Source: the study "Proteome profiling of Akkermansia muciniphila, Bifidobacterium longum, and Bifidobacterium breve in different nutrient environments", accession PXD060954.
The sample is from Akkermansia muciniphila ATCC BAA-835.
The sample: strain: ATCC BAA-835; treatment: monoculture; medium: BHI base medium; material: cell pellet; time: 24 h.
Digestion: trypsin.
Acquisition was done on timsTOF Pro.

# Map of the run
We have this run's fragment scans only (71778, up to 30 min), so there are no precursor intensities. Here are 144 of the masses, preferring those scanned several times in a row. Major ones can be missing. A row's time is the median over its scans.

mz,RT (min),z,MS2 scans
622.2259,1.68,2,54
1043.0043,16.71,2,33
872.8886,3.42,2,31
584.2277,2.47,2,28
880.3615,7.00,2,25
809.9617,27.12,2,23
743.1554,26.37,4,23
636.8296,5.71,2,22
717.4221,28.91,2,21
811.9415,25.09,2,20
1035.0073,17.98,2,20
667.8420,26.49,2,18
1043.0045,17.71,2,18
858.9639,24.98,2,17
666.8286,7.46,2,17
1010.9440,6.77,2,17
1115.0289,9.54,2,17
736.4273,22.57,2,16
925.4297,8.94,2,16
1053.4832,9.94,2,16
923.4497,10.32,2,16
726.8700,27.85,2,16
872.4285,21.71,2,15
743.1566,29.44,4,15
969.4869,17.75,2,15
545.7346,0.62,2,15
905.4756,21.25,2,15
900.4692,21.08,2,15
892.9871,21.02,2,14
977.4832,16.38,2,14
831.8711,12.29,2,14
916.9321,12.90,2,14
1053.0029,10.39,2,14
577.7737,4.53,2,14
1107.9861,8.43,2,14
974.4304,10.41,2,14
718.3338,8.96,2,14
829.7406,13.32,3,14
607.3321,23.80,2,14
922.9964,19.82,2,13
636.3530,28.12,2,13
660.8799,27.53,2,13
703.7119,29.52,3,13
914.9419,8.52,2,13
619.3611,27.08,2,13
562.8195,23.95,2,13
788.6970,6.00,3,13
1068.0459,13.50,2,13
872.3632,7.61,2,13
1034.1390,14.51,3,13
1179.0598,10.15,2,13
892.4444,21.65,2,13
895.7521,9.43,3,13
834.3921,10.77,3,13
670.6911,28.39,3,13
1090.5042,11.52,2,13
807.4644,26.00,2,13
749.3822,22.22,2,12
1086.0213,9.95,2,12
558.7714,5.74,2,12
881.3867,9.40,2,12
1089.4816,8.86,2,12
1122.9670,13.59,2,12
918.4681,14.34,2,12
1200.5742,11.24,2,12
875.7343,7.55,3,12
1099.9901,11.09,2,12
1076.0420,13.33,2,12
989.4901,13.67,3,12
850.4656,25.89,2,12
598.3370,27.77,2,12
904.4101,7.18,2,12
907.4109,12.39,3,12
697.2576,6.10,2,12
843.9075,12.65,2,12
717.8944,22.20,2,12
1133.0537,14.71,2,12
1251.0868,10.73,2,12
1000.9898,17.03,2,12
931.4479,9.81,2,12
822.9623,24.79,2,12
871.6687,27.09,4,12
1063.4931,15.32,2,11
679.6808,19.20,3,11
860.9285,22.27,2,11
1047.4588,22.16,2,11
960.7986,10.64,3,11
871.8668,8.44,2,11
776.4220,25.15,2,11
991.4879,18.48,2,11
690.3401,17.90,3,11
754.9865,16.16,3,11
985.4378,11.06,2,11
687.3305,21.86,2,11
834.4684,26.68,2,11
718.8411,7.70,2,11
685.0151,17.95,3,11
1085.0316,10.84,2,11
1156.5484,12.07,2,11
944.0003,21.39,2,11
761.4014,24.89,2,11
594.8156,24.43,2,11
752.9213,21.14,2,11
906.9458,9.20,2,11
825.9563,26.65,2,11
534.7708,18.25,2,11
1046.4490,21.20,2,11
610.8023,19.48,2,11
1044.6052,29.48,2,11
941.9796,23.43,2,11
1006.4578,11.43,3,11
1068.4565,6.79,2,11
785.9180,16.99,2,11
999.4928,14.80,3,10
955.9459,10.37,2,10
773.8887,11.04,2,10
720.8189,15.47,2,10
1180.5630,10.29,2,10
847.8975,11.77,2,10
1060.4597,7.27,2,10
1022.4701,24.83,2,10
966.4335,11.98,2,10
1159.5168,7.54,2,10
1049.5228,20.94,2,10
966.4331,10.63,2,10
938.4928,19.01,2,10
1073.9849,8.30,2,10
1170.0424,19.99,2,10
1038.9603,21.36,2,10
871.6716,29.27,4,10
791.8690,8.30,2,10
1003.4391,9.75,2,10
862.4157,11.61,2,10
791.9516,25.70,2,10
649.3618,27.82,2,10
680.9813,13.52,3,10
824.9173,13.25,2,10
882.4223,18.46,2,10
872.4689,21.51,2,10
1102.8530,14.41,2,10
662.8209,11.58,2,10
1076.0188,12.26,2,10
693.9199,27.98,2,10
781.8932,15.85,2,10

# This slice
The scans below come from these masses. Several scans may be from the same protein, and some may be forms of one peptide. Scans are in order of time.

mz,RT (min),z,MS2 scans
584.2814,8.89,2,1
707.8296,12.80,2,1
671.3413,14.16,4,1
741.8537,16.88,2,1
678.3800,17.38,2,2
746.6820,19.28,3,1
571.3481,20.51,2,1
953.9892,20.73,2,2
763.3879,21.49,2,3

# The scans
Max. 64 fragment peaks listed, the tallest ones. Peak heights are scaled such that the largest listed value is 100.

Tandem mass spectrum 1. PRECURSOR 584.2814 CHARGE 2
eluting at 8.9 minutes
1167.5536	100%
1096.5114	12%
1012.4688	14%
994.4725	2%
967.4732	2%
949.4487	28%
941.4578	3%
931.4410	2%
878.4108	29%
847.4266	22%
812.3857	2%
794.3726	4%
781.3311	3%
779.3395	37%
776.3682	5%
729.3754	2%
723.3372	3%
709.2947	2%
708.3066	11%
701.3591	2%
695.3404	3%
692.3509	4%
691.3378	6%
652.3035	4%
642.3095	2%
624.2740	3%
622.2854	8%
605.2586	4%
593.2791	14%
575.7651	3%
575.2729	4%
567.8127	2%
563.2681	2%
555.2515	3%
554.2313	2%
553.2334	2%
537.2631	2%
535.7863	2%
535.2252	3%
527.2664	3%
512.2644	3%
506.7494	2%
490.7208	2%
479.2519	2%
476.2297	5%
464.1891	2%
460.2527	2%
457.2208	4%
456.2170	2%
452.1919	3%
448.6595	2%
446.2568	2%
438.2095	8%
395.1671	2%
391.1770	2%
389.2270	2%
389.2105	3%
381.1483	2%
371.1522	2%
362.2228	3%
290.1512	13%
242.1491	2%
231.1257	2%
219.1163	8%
Fragment annotation:
b2 219.1163
internal-AVA 242.1491
b3 290.1512
y4-H2O 438.2095
internal-ADHQ 452.1919
y4 456.2170
b5 460.2527
b10^2 506.7494
b6 575.2729
p-NH3^2 575.7651
y5 593.2791
y6 708.3066
y7 779.3395
y8 878.4108
y9-H2O 931.4410
b9 941.4578
y9 949.4487
b10-H2O 994.4725
b10 1012.4688
y10 1096.5114
p 1167.5536
Candidate sequences:
#1 AFAVADHQTAH, secure, 99%

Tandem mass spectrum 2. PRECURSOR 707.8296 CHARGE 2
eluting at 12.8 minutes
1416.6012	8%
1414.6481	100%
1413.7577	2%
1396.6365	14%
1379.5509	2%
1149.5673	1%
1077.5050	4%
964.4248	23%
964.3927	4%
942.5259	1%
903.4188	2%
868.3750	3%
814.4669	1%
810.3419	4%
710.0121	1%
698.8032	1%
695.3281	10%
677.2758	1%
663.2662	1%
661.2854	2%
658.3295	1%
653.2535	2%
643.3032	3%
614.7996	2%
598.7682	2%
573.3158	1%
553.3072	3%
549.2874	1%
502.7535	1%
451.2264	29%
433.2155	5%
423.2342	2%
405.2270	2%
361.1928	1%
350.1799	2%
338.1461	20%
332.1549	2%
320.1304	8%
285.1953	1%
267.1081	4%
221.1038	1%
Fragment annotation:
b2 267.1081
b3-H2O 320.1304
b3 338.1461
a4 423.2342
b4-H2O 433.2155
b4 451.2264
y11^2 643.3032
y5 695.3281
y6 810.3419
y8 964.4248
y9 1077.5050
p 1414.6481
Candidate sequences:
#1 EHAIPGN[Deamidated]GWYNR, secure, 98%

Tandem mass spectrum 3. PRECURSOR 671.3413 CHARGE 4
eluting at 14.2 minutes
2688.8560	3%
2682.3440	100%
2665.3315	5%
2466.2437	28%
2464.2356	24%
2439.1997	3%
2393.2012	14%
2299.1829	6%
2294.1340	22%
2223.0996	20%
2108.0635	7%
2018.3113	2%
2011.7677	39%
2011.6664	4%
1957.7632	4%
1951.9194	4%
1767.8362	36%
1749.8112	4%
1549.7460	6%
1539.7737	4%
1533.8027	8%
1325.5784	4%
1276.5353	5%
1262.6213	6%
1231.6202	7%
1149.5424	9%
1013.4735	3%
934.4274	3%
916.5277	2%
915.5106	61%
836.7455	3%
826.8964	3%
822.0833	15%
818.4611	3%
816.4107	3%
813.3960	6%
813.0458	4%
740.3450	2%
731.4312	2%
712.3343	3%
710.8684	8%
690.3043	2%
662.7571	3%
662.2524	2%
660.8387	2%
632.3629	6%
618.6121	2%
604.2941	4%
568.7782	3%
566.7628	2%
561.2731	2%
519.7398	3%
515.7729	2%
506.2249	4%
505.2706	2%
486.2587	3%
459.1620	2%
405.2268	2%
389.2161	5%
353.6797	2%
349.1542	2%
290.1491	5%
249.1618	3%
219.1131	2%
Compared with scan 1, this peptide measures about 1514.79 Da heavier. Recurring here: scan 1's b2 and b3. Moved by the same mass: scan 1's y5 to 2108.0635 (y18 here), y6 to 2223.0996 (y19 here), y7 to 2294.1340 (y20 here), y8 to 2393.2012 (y21 here), y9 to 2464.2356 (y22 here).
Fragment annotation:
b2 219.1131
b3 290.1491
b4 389.2161
y4-H2O 486.2587
internal-YIND 506.2249
y9^2 515.7729
b11-NH3^2 566.7628
y5 632.3629
y12^2 710.8684
b7 712.3343
y6 731.4312
y7 818.4611
y22^3 822.0833
y8 915.5106
b11 1149.5424
b12 1262.6213
y13 1533.8027
b16-H2O 1749.8112
b16 1767.8362
b18 1951.9194
y18 2108.0635
y19 2223.0996
y20 2294.1340
y21 2393.2012
y22 2464.2356
p 2682.3440
Candidate sequences:
#1 AFAVADHQTAHIYINDPSVKEEVK, secure, 99%

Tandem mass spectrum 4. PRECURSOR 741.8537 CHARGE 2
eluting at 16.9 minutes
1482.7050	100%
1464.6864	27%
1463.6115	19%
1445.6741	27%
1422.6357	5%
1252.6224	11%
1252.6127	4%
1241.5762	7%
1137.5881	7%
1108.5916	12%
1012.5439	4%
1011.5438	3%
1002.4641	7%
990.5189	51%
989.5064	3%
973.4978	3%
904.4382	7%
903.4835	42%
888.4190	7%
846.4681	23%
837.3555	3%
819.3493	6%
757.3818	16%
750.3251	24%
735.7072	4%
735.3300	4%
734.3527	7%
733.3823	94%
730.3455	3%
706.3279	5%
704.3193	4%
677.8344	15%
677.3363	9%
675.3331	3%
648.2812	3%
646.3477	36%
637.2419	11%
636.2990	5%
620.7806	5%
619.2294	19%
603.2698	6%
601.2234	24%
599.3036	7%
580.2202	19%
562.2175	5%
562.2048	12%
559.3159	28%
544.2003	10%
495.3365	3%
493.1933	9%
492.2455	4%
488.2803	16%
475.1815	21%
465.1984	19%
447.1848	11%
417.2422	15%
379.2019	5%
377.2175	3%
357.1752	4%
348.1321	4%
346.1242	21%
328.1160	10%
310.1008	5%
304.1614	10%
Fragment annotation:
y2 304.1614
b3-H2O 328.1160
b3 346.1242
y3 417.2422
a4 465.1984
b4-H2O 475.1815
y4 488.2803
b4 493.1933
y5 559.3159
b5-H2O 562.2175
b5 580.2202
b6-H2O 619.2294
b6 637.2419
y6 646.3477
y13^2 677.3363
y7 733.3823
b7 750.3251
b8-H2O 819.3493
b8 837.3555
y8 846.4681
y9 903.4835
y10-NH3 973.4978
y10 990.5189
y11 1137.5881
y12 1252.6127
p 1482.7050
Candidate sequences:
#1 ETDFSGLSSAALER, secure, 99%

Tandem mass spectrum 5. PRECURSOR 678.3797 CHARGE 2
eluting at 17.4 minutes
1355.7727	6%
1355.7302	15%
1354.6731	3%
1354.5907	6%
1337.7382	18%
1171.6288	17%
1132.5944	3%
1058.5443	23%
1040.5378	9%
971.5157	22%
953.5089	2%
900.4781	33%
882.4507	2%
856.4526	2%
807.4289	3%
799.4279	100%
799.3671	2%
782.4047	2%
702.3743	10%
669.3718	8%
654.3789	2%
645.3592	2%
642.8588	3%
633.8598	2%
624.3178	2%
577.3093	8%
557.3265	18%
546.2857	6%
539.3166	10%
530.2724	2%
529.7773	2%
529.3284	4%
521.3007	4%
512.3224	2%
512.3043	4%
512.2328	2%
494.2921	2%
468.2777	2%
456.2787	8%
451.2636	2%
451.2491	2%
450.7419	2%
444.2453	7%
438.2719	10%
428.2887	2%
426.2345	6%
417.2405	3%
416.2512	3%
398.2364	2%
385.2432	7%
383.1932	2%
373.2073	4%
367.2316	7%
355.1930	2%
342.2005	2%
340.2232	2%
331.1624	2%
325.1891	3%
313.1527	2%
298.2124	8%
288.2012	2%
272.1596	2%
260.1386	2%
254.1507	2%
Fragment annotation:
internal-PGV 254.1507
internal-LSA 272.1596
y2 288.2012
b3 298.2124
b4-H2O 367.2316
internal-LSAT 373.2073
internal-PGVE 383.1932
b4 385.2432
y3 417.2405
a5 428.2887
b5-H2O 438.2719
y8^2 450.7419
b5 456.2787
internal-PGVEE 512.2328
a6 529.3284
y10^2 529.7773
b6-H2O 539.3166
y4 546.2857
b6 557.3265
y11-H2O^2 577.3093
y12-H2O^2 633.8598
y12^2 642.8588
y5 645.3592
b7 654.3789
p-H2O^2 669.3718
y6 702.3743
y7-NH3 782.4047
y7 799.4279
y8 900.4781
y9-H2O 953.5089
y9 971.5157
y10-H2O 1040.5378
y10 1058.5443
y11 1171.6288
Candidate sequences:
#1 ALLSATPGVEEIR, secure, 99%

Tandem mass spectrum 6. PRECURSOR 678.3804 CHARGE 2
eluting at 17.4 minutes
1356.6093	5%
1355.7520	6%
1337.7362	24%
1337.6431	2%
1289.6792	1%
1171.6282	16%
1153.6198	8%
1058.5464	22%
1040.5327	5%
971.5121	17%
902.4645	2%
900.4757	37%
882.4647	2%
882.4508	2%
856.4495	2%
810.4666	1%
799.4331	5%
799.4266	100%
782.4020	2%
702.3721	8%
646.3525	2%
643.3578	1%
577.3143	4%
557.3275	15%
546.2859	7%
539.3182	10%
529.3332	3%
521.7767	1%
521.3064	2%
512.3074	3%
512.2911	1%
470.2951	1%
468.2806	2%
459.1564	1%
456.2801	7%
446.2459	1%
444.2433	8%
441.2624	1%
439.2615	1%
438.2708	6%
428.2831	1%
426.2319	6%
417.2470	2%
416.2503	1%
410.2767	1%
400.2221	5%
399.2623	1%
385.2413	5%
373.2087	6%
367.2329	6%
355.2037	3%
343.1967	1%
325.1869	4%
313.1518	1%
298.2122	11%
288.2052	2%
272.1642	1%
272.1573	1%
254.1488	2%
The same precursor as scan 5 and at about the same time. Recurring here: that scan's y3, y4, y6, y7, y8, y9, y10 and y11.
Fragment annotation:
internal-PGV 254.1488
internal-LSA 272.1573
y2 288.2052
b3 298.2122
b4-H2O 367.2329
internal-LSAT 373.2087
b4 385.2413
y7^2 400.2221
y3 417.2470
a5 428.2831
b5-H2O 438.2708
b5 456.2801
a6 529.3332
b6-H2O 539.3182
y4 546.2859
b6 557.3275
y11-H2O^2 577.3143
y6 702.3721
y7-NH3 782.4020
y7 799.4331
b9 810.4666
y8-H2O 882.4647
y8 900.4757
y9 971.5121
y10-H2O 1040.5327
y10 1058.5464
y11-H2O 1153.6198
y11 1171.6282
p 1355.7520
Candidate sequences:
#1 ALLSATPGVEEIR, secure, 99%

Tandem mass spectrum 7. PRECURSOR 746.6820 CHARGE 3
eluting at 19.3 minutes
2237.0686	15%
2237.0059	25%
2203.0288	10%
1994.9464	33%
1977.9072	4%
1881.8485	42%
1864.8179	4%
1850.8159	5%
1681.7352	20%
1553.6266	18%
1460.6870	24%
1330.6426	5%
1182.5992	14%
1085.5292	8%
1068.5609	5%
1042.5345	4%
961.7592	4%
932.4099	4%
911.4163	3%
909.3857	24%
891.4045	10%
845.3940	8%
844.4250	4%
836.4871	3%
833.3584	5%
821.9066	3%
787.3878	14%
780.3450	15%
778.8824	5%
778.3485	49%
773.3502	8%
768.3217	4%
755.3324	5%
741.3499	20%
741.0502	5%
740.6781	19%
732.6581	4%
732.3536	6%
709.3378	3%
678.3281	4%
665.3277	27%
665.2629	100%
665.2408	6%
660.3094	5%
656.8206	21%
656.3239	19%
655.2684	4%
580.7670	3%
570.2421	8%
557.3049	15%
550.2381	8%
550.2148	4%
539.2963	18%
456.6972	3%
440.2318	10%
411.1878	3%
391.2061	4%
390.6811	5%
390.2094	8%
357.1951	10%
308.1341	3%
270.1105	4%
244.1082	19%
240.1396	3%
Fragment annotation:
b2 244.1082
b3 357.1951
y4 390.2094
b4-H2O 440.2318
b5-H2O 539.2963
y5 550.2381
b5 557.3049
y10^2 570.2421
y12-H2O^2 655.2684
b12-H2O^2 656.3239
b12-NH3^2 656.8206
y6 665.2629
b12^2 665.3277
p-H2O^3 740.6781
y14-H2O^2 768.3217
y7 778.3485
b14-NH3^2 778.8824
b14^2 787.3878
y8 909.3857
y17-H2O^2 932.4099
b9 1042.5345
b11-H2O 1182.5992
b13 1460.6870
y14 1553.6266
y15 1681.7352
y17-NH3 1864.8179
y17 1881.8485
y18-NH3 1977.9072
y18 1994.9464
Candidate sequences:
#1 GWITVKPEMGTEMLDC[Carbamidomethyl]GASR, secure, 99%

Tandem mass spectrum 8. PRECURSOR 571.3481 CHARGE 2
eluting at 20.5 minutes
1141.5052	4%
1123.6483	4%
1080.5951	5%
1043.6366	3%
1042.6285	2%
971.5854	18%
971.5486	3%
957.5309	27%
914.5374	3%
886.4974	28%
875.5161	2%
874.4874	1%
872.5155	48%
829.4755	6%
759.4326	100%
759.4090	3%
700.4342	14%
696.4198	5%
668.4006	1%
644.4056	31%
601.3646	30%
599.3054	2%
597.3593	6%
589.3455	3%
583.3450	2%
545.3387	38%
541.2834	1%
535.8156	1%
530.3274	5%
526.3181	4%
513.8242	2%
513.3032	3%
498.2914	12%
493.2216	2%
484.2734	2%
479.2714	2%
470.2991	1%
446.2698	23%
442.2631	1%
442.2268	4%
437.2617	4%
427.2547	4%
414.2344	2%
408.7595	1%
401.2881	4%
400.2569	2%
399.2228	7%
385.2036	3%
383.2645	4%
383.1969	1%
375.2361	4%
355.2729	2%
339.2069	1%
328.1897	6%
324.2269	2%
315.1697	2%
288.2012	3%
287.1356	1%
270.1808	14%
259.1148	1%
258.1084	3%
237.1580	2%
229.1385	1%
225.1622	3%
Fragment annotation:
b3 270.1808
y3 375.2361
b4 383.2645
internal-AVID 399.2228
internal-VIDV 427.2547
y4 446.2698
a5 470.2991
b5 498.2914
y10-NH3^2 513.3032
y5 545.3387
b6 597.3593
y6 644.4056
b7 696.4198
y7 759.4326
y8 872.5155
y9 971.5854
y10 1042.6285
Candidate sequences:
#1 VAVIDVVALSR, secure, 99%
Likely also present: ALAGEVAELIR/2 at m/z 571.33, with y2 288.2012, y3 401.2881, b5 442.2268, y4 530.3274, y5 601.3646, y6 700.4342, y7 829.4755, y8 886.4974, y9 957.5309

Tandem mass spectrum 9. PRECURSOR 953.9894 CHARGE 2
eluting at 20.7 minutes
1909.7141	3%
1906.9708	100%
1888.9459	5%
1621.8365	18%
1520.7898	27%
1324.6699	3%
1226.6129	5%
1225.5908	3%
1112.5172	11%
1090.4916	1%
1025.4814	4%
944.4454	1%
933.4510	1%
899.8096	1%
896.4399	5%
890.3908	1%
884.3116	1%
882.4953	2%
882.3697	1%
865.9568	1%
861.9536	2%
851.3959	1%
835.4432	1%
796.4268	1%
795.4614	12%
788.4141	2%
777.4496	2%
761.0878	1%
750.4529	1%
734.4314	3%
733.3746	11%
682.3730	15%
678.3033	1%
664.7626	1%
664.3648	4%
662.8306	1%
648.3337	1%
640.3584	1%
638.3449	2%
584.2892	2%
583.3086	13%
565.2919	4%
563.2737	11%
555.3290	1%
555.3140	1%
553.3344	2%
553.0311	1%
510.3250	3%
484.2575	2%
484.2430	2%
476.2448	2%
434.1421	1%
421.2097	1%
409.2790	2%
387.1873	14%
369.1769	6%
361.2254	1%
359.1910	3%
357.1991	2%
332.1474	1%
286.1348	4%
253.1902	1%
Fragment annotation:
b3 286.1348
a4 359.1910
y3 361.2254
b4-H2O 369.1769
b4 387.1873
internal-PVVL 409.2790
internal-YGIS 421.2097
y4 476.2448
b5 484.2430
a6 555.3140
y5 563.2737
b6-H2O 565.2919
b6 583.3086
y12^2 662.8306
b7-H2O 664.3648
b7 682.3730
y7 733.3746
b8-H2O 777.4496
b8 795.4614
b9 882.4953
y8 896.4399
y9 1025.4814
y10 1112.5172
y11 1225.5908
y12 1324.6699
y14 1520.7898
y15 1621.8365
p 1906.9708
Candidate sequences:
#1 EGVTPVVLSEYGISDVSR, secure, 99%

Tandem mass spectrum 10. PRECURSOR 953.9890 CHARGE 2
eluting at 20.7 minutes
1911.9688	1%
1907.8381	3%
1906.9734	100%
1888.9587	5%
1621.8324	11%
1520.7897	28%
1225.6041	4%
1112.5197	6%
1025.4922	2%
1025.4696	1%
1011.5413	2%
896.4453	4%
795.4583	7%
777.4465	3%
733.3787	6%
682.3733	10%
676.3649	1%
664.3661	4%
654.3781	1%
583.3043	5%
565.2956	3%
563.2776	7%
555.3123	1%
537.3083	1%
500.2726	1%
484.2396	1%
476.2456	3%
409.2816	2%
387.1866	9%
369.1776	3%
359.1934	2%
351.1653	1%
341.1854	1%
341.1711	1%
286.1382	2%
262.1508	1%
The same precursor as scan 9 and at about the same time. Shared peaks include that scan's y5, y7, y8, y9, y10, y11, y14 and y15.
Fragment annotation:
y2 262.1508
b3 286.1382
a4 359.1934
b4-H2O 369.1776
b4 387.1866
internal-PVVL 409.2816
y4 476.2456
b5 484.2396
a6 555.3123
y5 563.2776
b6-H2O 565.2956
b6 583.3043
a7 654.3781
b7-H2O 664.3661
y6 676.3649
b7 682.3733
y7 733.3787
b8-H2O 777.4465
b8 795.4583
y8 896.4453
b10 1011.5413
y9 1025.4922
y10 1112.5197
y11 1225.6041
y14 1520.7897
y15 1621.8324
p 1906.9734
Candidate sequences:
#1 EGVTPVVLSEYGISDVSR, secure, 99%

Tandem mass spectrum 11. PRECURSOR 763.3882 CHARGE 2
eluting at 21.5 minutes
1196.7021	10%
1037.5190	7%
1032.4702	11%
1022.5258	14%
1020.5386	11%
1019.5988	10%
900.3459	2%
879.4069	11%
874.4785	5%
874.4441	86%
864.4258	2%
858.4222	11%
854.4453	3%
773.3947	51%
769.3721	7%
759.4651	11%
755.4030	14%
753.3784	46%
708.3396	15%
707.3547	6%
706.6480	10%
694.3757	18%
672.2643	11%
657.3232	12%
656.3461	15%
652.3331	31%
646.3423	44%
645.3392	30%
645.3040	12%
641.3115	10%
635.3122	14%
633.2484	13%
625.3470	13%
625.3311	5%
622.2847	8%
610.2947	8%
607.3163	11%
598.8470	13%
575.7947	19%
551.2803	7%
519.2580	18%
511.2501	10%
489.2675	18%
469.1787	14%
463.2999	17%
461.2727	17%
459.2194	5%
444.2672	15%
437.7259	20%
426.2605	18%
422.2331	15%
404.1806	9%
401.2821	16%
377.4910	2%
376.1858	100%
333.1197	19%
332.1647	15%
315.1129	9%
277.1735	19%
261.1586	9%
Fragment annotation:
b2 261.1586
b3 376.1858
y7^2 437.7259
a4 461.2727
b4 489.2675
y8^2 519.2580
y9^2 575.7947
y5 645.3392
b5 652.3331
b6 753.3784
y6 773.3947
y7 874.4441
y8 1037.5190
Candidate sequences:
#1 IFDIYTQPMELR, secure, 99%

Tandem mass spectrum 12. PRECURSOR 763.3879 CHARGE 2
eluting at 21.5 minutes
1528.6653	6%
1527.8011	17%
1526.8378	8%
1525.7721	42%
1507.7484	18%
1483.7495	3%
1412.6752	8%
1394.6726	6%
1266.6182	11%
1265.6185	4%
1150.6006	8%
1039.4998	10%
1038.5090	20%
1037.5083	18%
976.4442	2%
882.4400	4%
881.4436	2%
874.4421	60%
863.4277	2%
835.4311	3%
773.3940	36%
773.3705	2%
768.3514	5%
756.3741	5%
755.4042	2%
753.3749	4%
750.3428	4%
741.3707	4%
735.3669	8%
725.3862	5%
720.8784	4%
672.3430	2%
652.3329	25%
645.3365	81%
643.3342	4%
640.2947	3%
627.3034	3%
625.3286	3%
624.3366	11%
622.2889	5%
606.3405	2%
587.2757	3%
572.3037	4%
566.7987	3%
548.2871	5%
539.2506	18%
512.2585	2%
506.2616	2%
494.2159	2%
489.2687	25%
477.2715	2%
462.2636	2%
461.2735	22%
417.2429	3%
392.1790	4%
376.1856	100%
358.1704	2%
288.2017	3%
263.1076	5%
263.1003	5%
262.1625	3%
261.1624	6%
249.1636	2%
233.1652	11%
The same precursor as scan 11 and at about the same time. Shared peaks include scan 11's b3, b4, b5, b6, y5, y6, y7 and y8.
Fragment annotation:
a2 233.1652
b2 261.1624
internal-FD 263.1003
y2 288.2017
b3-H2O 358.1704
b3 376.1856
internal-DIY 392.1790
y3 417.2429
a4 461.2735
b4 489.2687
internal-IYTQ 506.2616
internal-FDIY 539.2506
y4 548.2871
y9-H2O^2 566.7987
a5 624.3366
y5 645.3365
b5 652.3329
a6 725.3862
b6-H2O 735.3669
b6 753.3749
y6-NH3 756.3741
y6 773.3940
b7-H2O 863.4277
y7 874.4421
b7 881.4436
y8 1037.5083
y8 isotope 1038.5090
y9 1150.6006
y10 1265.6185
y11-H2O 1394.6726
y11 1412.6752
p 1525.7721
Candidate sequences:
#1 IFDIYTQPMELR, secure, 99%

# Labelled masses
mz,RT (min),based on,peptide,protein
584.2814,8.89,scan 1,AFAVADHQTAH,Type I phosphodiesterase/nucleotide pyrophosphatase (B2UNC3)
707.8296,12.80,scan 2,EHAIPGN[Deamidated]GWYNR,Type I phosphodiesterase/nucleotide pyrophosphatase (B2UNC3)
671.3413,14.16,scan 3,AFAVADHQTAHIYINDPSVKEEVK,Type I phosphodiesterase/nucleotide pyrophosphatase (B2UNC3)
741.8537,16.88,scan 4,ETDFSGLSSAALER,Type I phosphodiesterase/nucleotide pyrophosphatase (B2UNC3)
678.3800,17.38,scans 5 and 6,ALLSATPGVEEIR,Type I phosphodiesterase/nucleotide pyrophosphatase (B2UNC3)
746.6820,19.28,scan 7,GWITVKPEMGTEMLDC[Carbamidomethyl]GASR,Type I phosphodiesterase/nucleotide pyrophosphatase (B2UNC3)
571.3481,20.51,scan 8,VAVIDVVALSR,Type I phosphodiesterase/nucleotide pyrophosphatase (B2UNC3)
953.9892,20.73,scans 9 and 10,EGVTPVVLSEYGISDVSR,Type I phosphodiesterase/nucleotide pyrophosphatase (B2UNC3)
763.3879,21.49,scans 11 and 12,IFDIYTQPMELR,Type I phosphodiesterase/nucleotide pyrophosphatase (B2UNC3)

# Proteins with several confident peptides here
- Scans 1, 2, 3, 4, 5, 6, 7, 8, 9, 10, 11 and 12: 9 peptides of Type I phosphodiesterase/nucleotide pyrophosphatase (Amuc_0396, B2UNC3). These scans cover residues 20-30, 74-85, 149-160, 246-263 and 275-345 of its 471 residues.